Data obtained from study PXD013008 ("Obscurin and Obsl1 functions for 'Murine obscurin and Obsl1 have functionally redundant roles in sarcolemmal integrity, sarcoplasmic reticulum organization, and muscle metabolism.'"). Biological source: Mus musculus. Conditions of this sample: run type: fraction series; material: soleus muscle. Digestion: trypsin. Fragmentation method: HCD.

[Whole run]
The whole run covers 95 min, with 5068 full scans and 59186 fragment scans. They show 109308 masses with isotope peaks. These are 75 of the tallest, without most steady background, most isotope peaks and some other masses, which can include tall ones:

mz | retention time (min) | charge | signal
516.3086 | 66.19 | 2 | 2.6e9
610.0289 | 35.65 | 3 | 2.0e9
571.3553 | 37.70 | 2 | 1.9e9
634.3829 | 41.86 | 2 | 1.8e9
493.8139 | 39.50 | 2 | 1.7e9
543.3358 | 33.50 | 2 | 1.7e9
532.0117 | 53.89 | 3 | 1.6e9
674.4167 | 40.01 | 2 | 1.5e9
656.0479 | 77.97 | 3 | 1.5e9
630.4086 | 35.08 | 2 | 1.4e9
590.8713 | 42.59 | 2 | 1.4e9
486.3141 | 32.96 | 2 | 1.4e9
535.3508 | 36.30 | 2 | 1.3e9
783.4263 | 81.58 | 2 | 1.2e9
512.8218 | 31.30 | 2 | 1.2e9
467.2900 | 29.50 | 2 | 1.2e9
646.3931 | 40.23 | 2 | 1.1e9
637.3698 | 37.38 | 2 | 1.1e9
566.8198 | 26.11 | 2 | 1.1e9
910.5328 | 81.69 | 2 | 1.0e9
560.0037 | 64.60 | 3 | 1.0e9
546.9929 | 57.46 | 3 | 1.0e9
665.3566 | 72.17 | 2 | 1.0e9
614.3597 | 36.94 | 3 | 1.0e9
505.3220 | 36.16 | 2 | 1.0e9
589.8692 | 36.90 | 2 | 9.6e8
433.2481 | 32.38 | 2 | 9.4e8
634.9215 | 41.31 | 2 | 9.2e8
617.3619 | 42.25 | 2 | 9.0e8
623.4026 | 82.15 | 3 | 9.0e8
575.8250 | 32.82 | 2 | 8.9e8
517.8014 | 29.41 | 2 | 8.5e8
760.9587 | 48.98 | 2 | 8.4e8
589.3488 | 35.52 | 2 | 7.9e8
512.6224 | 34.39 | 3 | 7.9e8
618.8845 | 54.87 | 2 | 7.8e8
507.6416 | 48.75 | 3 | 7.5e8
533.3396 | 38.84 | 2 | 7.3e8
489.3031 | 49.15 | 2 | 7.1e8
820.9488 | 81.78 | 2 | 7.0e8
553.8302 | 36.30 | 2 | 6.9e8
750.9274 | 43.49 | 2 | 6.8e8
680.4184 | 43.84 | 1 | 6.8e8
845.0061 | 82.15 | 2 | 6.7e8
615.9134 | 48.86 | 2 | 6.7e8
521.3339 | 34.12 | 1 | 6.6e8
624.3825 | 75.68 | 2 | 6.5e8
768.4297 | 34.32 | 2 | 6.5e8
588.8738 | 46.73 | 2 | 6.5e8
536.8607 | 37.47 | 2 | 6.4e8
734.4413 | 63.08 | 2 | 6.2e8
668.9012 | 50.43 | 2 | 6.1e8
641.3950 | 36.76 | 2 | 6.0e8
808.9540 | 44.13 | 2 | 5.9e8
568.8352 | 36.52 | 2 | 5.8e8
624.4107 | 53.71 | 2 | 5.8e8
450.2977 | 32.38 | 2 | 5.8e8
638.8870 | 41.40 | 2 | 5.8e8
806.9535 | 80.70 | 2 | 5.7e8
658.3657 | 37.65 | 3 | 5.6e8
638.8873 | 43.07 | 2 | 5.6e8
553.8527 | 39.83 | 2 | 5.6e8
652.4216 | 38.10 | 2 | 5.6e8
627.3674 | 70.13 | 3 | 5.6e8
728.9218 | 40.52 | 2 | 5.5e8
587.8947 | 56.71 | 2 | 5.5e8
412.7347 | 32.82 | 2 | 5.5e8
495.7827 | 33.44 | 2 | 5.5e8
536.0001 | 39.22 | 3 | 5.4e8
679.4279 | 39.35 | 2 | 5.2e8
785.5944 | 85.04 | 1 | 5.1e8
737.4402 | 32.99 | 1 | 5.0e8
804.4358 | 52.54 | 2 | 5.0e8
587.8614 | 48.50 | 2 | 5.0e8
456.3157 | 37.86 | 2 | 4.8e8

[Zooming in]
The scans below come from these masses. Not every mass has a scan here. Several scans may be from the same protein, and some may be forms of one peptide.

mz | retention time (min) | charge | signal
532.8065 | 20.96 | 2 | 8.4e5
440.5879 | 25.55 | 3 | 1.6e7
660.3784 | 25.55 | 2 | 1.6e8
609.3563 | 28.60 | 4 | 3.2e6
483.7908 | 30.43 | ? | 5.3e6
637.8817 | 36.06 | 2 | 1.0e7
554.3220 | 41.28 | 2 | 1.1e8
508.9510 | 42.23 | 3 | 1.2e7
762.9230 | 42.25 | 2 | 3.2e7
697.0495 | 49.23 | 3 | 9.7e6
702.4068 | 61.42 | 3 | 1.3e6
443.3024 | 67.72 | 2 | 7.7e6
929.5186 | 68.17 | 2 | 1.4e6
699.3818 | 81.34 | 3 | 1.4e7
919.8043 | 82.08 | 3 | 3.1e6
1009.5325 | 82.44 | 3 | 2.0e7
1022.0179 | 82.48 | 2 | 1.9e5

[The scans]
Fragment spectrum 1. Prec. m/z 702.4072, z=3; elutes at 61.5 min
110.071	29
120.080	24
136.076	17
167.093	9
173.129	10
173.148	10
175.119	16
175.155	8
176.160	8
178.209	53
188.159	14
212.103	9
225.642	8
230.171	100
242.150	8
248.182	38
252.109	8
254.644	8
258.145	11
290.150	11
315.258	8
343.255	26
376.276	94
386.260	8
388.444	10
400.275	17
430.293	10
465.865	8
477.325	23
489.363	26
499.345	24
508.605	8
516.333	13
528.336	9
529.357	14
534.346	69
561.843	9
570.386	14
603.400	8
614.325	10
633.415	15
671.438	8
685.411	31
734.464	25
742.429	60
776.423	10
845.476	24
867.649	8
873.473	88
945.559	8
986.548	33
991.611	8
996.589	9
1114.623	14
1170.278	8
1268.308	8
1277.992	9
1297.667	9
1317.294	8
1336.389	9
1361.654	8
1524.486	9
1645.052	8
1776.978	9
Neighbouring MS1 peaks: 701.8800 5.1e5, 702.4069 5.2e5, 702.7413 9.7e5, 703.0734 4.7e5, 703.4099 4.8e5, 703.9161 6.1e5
Best hit: (+229.16)-LGVADGMLQTGVTVGTK(+229.16) 99%
From: NAD(P)H oxidoreductase RTN4IP1, mitochondrial (Rtn4ip1, Q924D0)
Matched peaks: 230.171 [intact tag], 242.150 [LQ internal], 258.145 [TGV internal], 315.258 [a1], 343.255 [b1], 376.276 [y1], 400.275 [b2], 477.325 [y2], 499.345 [b3], 516.333 [y3-H2O], 534.346 [y3], 570.386 [b4], 633.415 [y4], 685.411 [b5], 734.464 [y5], 742.429 [b6], 845.476 [a7], 873.473 [b7], 986.548 [b8], 1114.623 [b9]

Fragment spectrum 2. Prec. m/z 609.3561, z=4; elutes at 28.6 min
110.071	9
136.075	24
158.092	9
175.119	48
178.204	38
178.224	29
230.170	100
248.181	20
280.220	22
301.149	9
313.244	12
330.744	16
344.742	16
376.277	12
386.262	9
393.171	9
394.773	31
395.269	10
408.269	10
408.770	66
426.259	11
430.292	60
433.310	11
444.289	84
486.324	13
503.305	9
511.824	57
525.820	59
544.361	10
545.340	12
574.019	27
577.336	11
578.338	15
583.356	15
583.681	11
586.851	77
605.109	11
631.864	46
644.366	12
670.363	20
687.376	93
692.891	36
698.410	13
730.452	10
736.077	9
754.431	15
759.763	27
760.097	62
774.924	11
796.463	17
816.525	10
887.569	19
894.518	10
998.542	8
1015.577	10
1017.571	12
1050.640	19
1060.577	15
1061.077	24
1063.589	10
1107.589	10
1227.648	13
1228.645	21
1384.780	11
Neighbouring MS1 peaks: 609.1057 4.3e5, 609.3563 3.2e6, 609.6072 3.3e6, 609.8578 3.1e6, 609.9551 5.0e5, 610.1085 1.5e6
Best hit: (+229.16)-K(+229.16)TQAYPDQK(+229.16)PGTSGLR 99%
From: Phosphoglucomutase-1 (Pgm1, Q9D0F9)
Matched peaks: 136.075 [imm Y], 158.092 [y1-NH3], 175.119 [y1], 230.170 [intact tag], 301.149 [TQA internal], 344.742 [b2^2+], 408.770 [b3^2+], 444.289 [b4^2+], 486.324 [QK(+229.16) internal], 525.820 [b5^2+], 578.338 [y9-NH3^2+], 583.356 [b9^3+], 586.851 [y9^2+], 605.109 [prec-NH3^4+], 631.864 [b7^2+], 644.366 [y10^2+], 670.363 [y7-NH3], 687.376 [y7], 692.891 [y11^2+], 816.525 [b3], 887.569 [b4], 1050.640 [b5], 1384.780 [y11]

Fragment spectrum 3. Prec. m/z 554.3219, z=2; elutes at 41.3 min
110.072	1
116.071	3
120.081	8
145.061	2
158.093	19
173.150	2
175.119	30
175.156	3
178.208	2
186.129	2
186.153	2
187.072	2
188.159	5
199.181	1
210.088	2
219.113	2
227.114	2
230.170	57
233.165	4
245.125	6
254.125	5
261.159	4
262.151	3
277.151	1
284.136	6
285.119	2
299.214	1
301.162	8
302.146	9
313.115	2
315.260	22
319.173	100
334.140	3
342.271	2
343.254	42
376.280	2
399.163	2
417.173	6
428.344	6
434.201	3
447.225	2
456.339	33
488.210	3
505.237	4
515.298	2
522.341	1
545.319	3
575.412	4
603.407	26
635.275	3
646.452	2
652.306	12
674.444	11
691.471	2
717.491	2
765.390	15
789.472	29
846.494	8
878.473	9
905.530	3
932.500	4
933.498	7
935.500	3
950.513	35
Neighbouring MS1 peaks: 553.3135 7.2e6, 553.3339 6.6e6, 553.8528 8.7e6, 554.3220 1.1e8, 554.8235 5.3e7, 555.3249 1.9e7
Best hit: (+229.16)-LIFADGSR 99%
From: Phosphoglucomutase-1 (Pgm1, Q9D0F9)
Matched peaks: 120.081 [imm F], 145.061 [GS internal], 158.093 [y1-NH3], 175.119 [y1], 187.072 [AD internal], 219.113 [FA internal], 230.170 [intact tag], 233.165 [IF-CO internal], 245.125 [y2-NH3], 261.159 [IF internal], 262.151 [y2], 301.162 [y3-H2O], 302.146 [y3-NH3], 315.260 [a1], 319.173 [y3], 334.140 [FAD internal], 343.254 [b1], 417.173 [y4-NH3], 428.344 [a2], 434.201 [y4], 447.225 [IFAD internal], 456.339 [b2], 488.210 [y5-NH3], 505.237 [y5], 545.319 [prec-H2O^2+], 575.412 [a3], 603.407 [b3], 635.275 [y6-NH3], 646.452 [a4], 652.306 [y6], 674.444 [b4], 765.390 [y7], 789.472 [b5], 846.494 [b6]

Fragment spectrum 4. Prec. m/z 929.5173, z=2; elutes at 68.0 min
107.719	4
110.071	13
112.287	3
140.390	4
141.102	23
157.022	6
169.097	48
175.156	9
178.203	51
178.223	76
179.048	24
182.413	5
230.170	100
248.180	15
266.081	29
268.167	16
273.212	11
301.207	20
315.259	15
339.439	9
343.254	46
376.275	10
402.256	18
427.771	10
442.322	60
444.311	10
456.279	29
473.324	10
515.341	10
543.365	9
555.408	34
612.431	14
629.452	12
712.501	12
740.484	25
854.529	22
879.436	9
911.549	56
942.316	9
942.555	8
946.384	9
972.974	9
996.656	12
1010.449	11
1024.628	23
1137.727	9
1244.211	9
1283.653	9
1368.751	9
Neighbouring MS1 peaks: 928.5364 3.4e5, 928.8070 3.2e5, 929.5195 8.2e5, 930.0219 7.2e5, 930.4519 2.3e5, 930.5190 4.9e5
Best hit: (+229.16)-LVIGQNGILSTPAVSC(+57.02) 99%
From: Phosphoglucomutase-1 (Pgm1, Q9D0F9)
Matched peaks: 179.048 [y1], 230.170 [intact tag], 266.081 [y2], 268.167 [PAV internal], 315.259 [a1], 343.254 [b1], 442.322 [b2], 555.408 [b3], 612.431 [b4], 740.484 [b5], 854.529 [b6], 911.549 [b7], 1024.628 [b8], 1137.727 [b9]

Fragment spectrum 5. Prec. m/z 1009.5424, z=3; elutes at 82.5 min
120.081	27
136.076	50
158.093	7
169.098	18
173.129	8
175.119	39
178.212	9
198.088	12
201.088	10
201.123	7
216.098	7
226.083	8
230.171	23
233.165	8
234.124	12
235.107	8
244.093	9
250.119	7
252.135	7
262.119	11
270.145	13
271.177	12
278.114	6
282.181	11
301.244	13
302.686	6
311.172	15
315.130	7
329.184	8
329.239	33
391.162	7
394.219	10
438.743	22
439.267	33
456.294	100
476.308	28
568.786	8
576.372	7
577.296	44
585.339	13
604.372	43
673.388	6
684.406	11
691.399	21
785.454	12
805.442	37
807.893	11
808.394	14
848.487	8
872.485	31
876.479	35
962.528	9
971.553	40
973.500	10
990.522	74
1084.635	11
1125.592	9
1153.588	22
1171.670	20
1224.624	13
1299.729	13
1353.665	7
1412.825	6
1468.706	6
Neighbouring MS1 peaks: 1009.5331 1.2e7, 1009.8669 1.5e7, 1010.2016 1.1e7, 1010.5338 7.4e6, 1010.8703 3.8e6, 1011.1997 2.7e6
Best hit: (+229.16)-VFQSNANYAENFIQSIVSTVEPALR 90%
From: Phosphoglucomutase-1 (Pgm1, Q9D0F9)
Matched peaks: 120.081 [imm F], 136.076 [imm Y], 158.093 [y1-NH3], 169.098 [PA internal], 173.129 [SI-CO internal], 175.119 [y1], 198.088 [QS-H2O internal], 201.088 [AE internal], 201.123 [SI internal], 216.098 [QS internal], 226.083 [EN-H2O internal], 230.171 [intact tag], 234.124 [NF-CO internal], 235.107 [YA internal], 244.093 [EN internal], 250.119 [NY-CO internal], 262.119 [NF internal], 271.177 [y2-NH3], 278.114 [NY internal], 282.181 [PAL internal], 301.244 [a1], 311.172 [IQS-H2O internal], 315.130 [AEN internal], 329.184 [IQS internal], 329.239 [b1], 391.162 [ENF internal], 439.267 [y4-NH3], 456.294 [y4], 476.308 [b2], 576.372 [a3], 585.339 [y5], 604.372 [b3], 673.388 [b4-H2O], 684.406 [y6], 691.399 [b4], 785.454 [y7], 805.442 [b5], 848.487 [a6], 872.485 [y8], 876.479 [b6], 962.528 [a7], 971.553 [y9], 973.500 [b7-NH3], 990.522 [b7], 1084.635 [y10], 1125.592 [a8], 1153.588 [b8], 1171.670 [y11], 1224.624 [b9], 1299.729 [y12], 1353.665 [b10], 1412.825 [y13]

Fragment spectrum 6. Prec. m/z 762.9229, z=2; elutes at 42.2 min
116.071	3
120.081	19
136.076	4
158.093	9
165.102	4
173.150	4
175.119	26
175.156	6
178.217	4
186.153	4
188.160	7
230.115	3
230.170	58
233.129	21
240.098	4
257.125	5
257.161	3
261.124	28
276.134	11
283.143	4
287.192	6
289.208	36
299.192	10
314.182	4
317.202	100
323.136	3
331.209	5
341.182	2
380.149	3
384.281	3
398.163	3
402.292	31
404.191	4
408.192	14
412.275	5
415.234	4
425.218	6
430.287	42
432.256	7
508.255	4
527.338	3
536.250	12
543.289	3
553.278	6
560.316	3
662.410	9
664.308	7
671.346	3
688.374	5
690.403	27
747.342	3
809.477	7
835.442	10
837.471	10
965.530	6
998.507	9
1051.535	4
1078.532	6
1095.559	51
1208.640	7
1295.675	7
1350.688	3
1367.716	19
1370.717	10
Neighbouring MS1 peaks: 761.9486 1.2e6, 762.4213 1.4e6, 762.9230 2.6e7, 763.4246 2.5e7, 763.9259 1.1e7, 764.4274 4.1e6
Best hit: (+229.16)-SIPYFQQTGVR 99%
From: Phosphoglucomutase-1 (Pgm1, Q9D0F9)
Matched peaks: 120.081 [imm F], 136.076 [imm Y], 158.093 [y1-NH3], 175.119 [y1], 230.115 [QT internal], 230.170 [intact tag], 233.129 [PY-CO internal], 257.125 [QQ internal], 257.161 [y2-NH3], 261.124 [PY internal], 276.134 [FQ internal], 289.208 [a1], 314.182 [y3-NH3], 317.202 [b1], 331.209 [y3], 402.292 [a2], 404.191 [FQQ internal], 408.192 [PYF internal], 412.275 [b2-H2O], 415.234 [y4-NH3], 430.287 [b2], 432.256 [y4], 527.338 [b3], 536.250 [PYFQ internal], 543.289 [y5-NH3], 560.316 [y5], 662.410 [a4], 664.308 [PYFQQ internal], 671.346 [y6-NH3], 688.374 [y6], 690.403 [b4], 809.477 [a5], 835.442 [y7], 837.471 [b5], 965.530 [b6], 998.507 [y8], 1078.532 [y9-NH3], 1095.559 [y9], 1208.640 [y10]

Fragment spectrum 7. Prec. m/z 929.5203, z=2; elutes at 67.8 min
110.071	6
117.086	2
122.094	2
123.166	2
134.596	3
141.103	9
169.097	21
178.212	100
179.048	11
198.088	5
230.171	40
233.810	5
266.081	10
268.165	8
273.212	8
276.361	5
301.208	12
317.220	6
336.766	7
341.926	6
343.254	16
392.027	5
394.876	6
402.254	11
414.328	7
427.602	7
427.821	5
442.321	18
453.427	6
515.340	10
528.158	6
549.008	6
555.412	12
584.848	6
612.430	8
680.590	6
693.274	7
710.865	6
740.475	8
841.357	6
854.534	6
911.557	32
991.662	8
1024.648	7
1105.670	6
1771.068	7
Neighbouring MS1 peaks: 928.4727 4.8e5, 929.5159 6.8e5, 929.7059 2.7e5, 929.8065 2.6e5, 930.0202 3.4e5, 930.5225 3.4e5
The same precursor as scan 4 and at about the same time. The peaks in common include scan 4's b3, b4, b5, b6, b7, b8, y1 and y2.
Best hit: (+229.16)-LVIGQNGILSTPAVSC(+57.02) 99%
From: Phosphoglucomutase-1 (Pgm1, Q9D0F9)
Matched peaks: 179.048 [y1], 230.171 [intact tag], 266.081 [y2], 268.165 [PAV internal], 343.254 [b1], 414.328 [a2], 442.321 [b2], 555.412 [b3], 612.430 [b4], 740.475 [b5], 854.534 [b6], 911.557 [b7], 1024.648 [b8]

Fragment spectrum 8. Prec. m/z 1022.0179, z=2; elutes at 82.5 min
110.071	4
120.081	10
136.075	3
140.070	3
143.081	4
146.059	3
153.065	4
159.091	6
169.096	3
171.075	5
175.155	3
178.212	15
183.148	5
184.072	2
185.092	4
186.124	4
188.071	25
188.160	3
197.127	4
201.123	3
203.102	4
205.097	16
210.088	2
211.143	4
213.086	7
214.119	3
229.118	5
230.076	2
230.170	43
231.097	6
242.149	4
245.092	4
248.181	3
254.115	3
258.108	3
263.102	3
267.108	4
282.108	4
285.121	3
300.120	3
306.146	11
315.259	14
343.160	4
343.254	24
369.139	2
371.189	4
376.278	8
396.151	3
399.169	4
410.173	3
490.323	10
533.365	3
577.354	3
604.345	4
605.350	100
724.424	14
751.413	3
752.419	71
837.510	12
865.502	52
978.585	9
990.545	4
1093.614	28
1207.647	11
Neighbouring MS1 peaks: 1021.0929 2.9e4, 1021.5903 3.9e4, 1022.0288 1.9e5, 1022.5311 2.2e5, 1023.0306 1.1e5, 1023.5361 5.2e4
Best hit: (+229.16)-LFDFILDNVGGSTETW 99%
From: NAD(P)H oxidoreductase RTN4IP1, mitochondrial (Rtn4ip1, Q924D0)
Matched peaks: 120.081 [imm F], 159.091 [imm W], 186.124 [NV-CO internal], 201.123 [LD-CO internal], 203.102 [TE-CO internal], 205.097 [y1], 213.086 [TE-H2O internal], 214.119 [NV internal], 229.118 [LD internal], 230.076 [DN internal], 230.170 [intact tag], 231.097 [TE internal], 263.102 [FD internal], 306.146 [y2], 315.259 [a1], 343.160 [LDN internal], 343.254 [b1], 410.173 [FDF internal], 490.323 [b2], 577.354 [a3], 605.350 [b3], 724.424 [a4], 752.419 [b4], 837.510 [a5], 865.502 [b5], 978.585 [b6], 1093.614 [b7], 1207.647 [b8]

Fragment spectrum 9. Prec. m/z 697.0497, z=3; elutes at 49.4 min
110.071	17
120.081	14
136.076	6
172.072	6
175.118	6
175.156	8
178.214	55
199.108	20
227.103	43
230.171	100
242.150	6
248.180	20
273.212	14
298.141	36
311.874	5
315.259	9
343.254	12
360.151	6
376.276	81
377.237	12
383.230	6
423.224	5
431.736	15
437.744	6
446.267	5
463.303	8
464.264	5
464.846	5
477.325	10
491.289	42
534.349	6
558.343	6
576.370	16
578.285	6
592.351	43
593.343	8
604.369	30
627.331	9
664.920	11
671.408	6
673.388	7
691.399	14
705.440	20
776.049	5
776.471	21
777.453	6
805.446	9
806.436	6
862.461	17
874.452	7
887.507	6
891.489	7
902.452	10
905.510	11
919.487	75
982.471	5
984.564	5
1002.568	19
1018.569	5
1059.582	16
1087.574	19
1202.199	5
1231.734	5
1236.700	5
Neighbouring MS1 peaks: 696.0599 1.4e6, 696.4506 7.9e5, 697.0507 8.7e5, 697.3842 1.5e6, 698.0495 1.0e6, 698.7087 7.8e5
Best hit: (+229.16)-FNISNGGPAPEAITDK(+229.16) 99%
From: Phosphoglucomutase-1 (Pgm1, Q9D0F9)
Matched peaks: 120.081 [imm F], 172.072 [NG internal], 199.108 [PE-CO internal], 227.103 [PE internal], 230.171 [intact tag], 298.141 [APE internal], 376.276 [y1], 377.237 [b1], 491.289 [b2], 576.370 [a3], 592.351 [y3], 604.369 [b3], 673.388 [b4-H2O], 691.399 [b4], 705.440 [y4], 776.471 [y5], 805.446 [b5], 862.461 [b6], 887.507 [y6-H2O], 891.489 [a7], 902.452 [b7-NH3], 905.510 [y6], 919.487 [b7], 984.564 [y7-H2O], 1002.568 [y7], 1059.582 [a9], 1087.574 [b9]

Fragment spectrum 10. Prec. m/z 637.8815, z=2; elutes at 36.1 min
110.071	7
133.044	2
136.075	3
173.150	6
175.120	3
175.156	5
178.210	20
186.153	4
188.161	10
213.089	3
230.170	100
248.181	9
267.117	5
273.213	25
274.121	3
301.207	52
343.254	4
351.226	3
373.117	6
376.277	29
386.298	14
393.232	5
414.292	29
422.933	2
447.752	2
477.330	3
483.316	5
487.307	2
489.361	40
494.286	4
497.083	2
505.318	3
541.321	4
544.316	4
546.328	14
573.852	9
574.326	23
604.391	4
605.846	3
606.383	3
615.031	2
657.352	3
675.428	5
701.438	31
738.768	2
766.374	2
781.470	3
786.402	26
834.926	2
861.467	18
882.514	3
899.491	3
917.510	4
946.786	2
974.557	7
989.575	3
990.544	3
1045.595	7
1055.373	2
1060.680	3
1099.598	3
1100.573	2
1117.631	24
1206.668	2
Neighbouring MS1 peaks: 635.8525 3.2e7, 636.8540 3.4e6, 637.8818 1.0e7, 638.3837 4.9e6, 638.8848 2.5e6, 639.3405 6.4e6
Best hit: (+229.16)-AIC(+57.02)PDLK(+229.16) 99%
From: Phosphoglucomutase-1 (Pgm1, Q9D0F9)
Matched peaks: 133.044 [imm C(cam)], 213.089 [PD internal], 230.170 [intact tag], 273.213 [a1], 274.121 [IC(+57.02) internal], 301.207 [b1], 351.226 [y4^2+], 373.117 [C(+57.02)PD internal], 376.277 [y1], 386.298 [a2], 414.292 [b2], 489.361 [y2], 546.328 [a3], 574.326 [b3], 604.391 [y3], 701.438 [y4], 786.402 [b5], 861.467 [y5], 899.491 [b6], 974.557 [y6]

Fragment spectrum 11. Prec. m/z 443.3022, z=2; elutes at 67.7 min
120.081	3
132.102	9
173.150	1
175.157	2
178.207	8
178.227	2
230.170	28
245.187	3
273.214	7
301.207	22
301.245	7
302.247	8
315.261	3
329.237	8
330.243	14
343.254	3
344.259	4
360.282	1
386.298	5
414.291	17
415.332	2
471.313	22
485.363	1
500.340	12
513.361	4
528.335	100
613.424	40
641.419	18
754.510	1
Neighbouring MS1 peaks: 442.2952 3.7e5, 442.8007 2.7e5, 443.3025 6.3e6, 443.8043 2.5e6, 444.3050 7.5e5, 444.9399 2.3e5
Best hit: (+229.16)-AIGGIIL 99%
From: Phosphoglucomutase-1 (Pgm1, Q9D0F9) (or a close relative)
Matched peaks: 132.102 [y1], 230.170 [intact tag], 245.187 [y2], 273.214 [a1], 301.207 [b1], 386.298 [a2], 414.291 [b2], 471.313 [b3], 500.340 [a4], 528.335 [b4], 613.424 [a5], 641.419 [b5], 754.510 [b6]

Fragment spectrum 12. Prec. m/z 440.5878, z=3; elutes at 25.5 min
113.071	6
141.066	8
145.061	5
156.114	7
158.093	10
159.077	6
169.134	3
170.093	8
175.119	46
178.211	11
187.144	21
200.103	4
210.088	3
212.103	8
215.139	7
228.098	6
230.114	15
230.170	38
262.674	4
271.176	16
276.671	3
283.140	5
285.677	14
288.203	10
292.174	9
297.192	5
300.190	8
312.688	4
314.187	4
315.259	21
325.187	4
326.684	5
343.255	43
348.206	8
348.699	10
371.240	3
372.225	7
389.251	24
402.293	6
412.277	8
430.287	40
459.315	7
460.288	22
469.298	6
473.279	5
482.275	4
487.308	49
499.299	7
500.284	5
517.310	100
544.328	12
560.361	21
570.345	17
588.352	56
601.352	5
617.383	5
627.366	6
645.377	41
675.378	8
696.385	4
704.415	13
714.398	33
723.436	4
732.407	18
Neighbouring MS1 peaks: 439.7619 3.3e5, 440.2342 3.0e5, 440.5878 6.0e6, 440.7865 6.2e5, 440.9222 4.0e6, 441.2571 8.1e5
Best hit: (+229.16)-LSGTGSAGATIR 99%
From: Phosphoglucomutase-1 (Pgm1, Q9D0F9)
Matched peaks: 141.066 [GT-H2O internal], 145.061 [SG internal], 158.093 [y1-NH3], 159.077 [GT internal], 175.119 [y1], 187.144 [TI-CO internal], 200.103 [AGA internal], 212.103 [GAT-H2O internal], 215.139 [TI internal], 230.114 [GAT internal], 230.170 [intact tag], 271.176 [y2-NH3], 288.203 [y2], 315.259 [a1], 343.255 [b1], 371.240 [y3-H2O], 372.225 [y3-NH3], 389.251 [y3], 402.293 [a2], 412.277 [b2-H2O], 430.287 [b2], 459.315 [a3], 460.288 [y4], 469.298 [b3-H2O], 487.308 [b3], 499.299 [y5-H2O], 500.284 [y5-NH3], 517.310 [y5], 560.361 [a4], 570.345 [b4-H2O], 588.352 [b4], 617.383 [a5], 627.366 [b5-H2O], 645.377 [b5], 675.378 [y7], 704.415 [a6], 714.398 [b6-H2O], 732.407 [b6]

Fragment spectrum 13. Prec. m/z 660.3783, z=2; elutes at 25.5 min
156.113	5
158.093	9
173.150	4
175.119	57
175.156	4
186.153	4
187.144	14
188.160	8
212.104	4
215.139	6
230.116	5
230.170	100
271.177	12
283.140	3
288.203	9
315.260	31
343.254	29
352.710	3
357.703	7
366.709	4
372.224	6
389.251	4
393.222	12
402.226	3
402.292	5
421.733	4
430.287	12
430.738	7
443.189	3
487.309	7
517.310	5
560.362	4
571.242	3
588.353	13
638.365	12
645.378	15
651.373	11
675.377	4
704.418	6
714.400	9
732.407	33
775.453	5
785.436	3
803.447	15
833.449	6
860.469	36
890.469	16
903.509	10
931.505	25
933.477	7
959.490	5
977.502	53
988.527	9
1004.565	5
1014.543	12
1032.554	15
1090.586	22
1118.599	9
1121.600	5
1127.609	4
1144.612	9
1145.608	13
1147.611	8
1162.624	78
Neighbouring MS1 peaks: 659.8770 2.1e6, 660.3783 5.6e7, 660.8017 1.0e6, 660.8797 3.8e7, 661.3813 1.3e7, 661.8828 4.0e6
Same neutral mass as scan 12, at another charge and at about the same time. Shared peaks include that scan's b4, b5, b6, y1, y2, y3, y5 and y7.
Best hit: (+229.16)-LSGTGSAGATIR 99%
From: Phosphoglucomutase-1 (Pgm1, Q9D0F9)
Matched peaks: 158.093 [y1-NH3], 175.119 [y1], 187.144 [TI-CO internal], 215.139 [TI internal], 230.170 [intact tag], 271.177 [y2-NH3], 288.203 [y2], 315.260 [a1], 343.254 [b1], 357.703 [y8-H2O^2+], 372.224 [y3-NH3], 389.251 [y3], 402.292 [a2], 430.287 [b2], 487.309 [b3], 517.310 [y5], 560.362 [a4], 588.353 [b4], 645.378 [b5], 651.373 [prec-H2O^2+], 675.377 [y7], 704.418 [a6], 714.400 [b6-H2O], 732.407 [b6], 775.453 [a7], 785.436 [b7-H2O], 803.447 [b7], 833.449 [y9], 860.469 [b8], 890.469 [y10], 903.509 [a9], 931.505 [b9], 959.490 [y11-H2O], 977.502 [y11], 1004.565 [a10], 1014.543 [b10-H2O], 1032.554 [b10]

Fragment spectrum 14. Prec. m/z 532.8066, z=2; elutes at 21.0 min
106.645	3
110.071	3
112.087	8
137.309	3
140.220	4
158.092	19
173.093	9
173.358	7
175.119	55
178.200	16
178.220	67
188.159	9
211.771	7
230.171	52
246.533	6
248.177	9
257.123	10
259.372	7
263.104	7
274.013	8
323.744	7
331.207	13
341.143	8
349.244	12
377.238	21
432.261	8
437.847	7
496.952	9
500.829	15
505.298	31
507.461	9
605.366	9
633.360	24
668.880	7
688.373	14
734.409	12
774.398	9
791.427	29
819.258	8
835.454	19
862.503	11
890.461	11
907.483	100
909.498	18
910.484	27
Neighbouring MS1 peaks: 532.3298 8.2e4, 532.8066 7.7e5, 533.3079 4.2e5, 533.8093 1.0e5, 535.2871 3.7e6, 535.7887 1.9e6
Against scan 6, the neutral mass is about 460.23 Da lighter. Shared peaks include that scan's y1, y3, y4 and y6. Moved by the same mass: that scan's b5 to 377.238 (b1 here), b6 to 505.298 (b2 here).
Best hit: (+229.16)-FQQTGVR 98%
From: Phosphoglucomutase-1 (Pgm1, Q9D0F9)
Matched peaks: 112.087 [imm R-NH3], 158.092 [y1-NH3], 175.119 [y1], 230.171 [intact tag], 331.207 [y3], 349.244 [a1], 377.238 [b1], 432.261 [y4], 505.298 [b2], 605.366 [a3], 633.360 [b3], 688.373 [y6], 734.409 [b4], 774.398 [b5-NH3], 791.427 [b5]

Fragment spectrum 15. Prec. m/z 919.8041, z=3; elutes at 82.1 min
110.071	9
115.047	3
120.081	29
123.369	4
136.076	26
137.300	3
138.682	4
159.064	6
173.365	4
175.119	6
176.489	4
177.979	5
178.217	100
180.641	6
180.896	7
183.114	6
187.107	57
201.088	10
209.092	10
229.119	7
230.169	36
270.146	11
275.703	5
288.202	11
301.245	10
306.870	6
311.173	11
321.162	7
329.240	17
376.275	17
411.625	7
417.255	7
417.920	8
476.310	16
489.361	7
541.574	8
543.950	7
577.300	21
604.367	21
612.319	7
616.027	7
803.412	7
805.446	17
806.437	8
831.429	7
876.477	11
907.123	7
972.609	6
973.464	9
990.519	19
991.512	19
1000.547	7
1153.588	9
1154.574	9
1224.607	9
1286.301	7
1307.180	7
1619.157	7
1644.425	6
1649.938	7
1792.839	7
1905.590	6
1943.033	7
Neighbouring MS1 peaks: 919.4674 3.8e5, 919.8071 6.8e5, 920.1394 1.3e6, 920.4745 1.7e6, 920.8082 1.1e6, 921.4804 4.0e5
Relative to scan 5, the neutral mass is about 269.21 Da lighter. Shared peaks include scan 5's b1, b2, b3, b5, b6, b7, b8 and b9.
Best hit: (+229.16)-VFQSNANYAENFIQSIVSTVEPA 90%
From: Phosphoglucomutase-1 (Pgm1, Q9D0F9)
Matched peaks: 120.081 [imm F], 136.076 [imm Y], 187.107 [y2], 230.169 [intact tag], 301.245 [a1], 329.240 [b1], 476.310 [b2], 604.367 [b3], 805.446 [b5], 876.477 [b6], 990.519 [b7], 1153.588 [b8], 1224.607 [b9]

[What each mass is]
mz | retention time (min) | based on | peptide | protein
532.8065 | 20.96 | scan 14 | (+229.16)-FQQTGVR | Pgm1
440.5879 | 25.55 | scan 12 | (+229.16)-LSGTGSAGATIR | Pgm1
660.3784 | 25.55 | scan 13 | (+229.16)-LSGTGSAGATIR | Pgm1
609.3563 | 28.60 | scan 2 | (+229.16)-K(+229.16)TQAYPDQK(+229.16)PGTSGLR | Pgm1
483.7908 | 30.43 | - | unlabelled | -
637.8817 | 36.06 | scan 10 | (+229.16)-AIC(+57.02)PDLK(+229.16) | Pgm1
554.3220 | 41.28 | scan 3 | (+229.16)-LIFADGSR | Pgm1
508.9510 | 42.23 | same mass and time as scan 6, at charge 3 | (+229.16)-SIPYFQQTGVR | Pgm1
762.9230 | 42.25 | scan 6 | (+229.16)-SIPYFQQTGVR | Pgm1
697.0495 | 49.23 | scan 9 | (+229.16)-FNISNGGPAPEAITDK(+229.16) | Pgm1
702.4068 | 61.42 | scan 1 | (+229.16)-LGVADGMLQTGVTVGTK(+229.16) | Rtn4ip1
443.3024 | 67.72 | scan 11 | (+229.16)-AIGGIIL | Pgm1 (or a close relative)
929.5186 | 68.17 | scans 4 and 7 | (+229.16)-LVIGQNGILSTPAVSC(+57.02) | Pgm1
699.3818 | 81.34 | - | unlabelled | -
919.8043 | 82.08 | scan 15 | (+229.16)-VFQSNANYAENFIQSIVSTVEPA | Pgm1
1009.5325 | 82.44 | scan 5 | (+229.16)-VFQSNANYAENFIQSIVSTVEPALR | Pgm1
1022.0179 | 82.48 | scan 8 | (+229.16)-LFDFILDNVGGSTETW | Rtn4ip1

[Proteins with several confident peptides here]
- Scans 1 and 8: 2 peptides of NAD(P)H oxidoreductase RTN4IP1, mitochondrial (Rtn4ip1, Q924D0). These scans cover residues 269-284 and 311-327 of its 396 residues.
- Scans 2, 3, 4, 5, 6, 7, 9, 10, 11, 12, 13, 14 and 15: 11 peptides of Phosphoglucomutase-1 (Pgm1, Q9D0F9). These scans cover residues 8-23, 28-52, 86-101, 108-114, 131-146, 158-164, 319-329, 492-499 and 504-515 of its 562 residues. 1 of the peptides could also come from a close relative.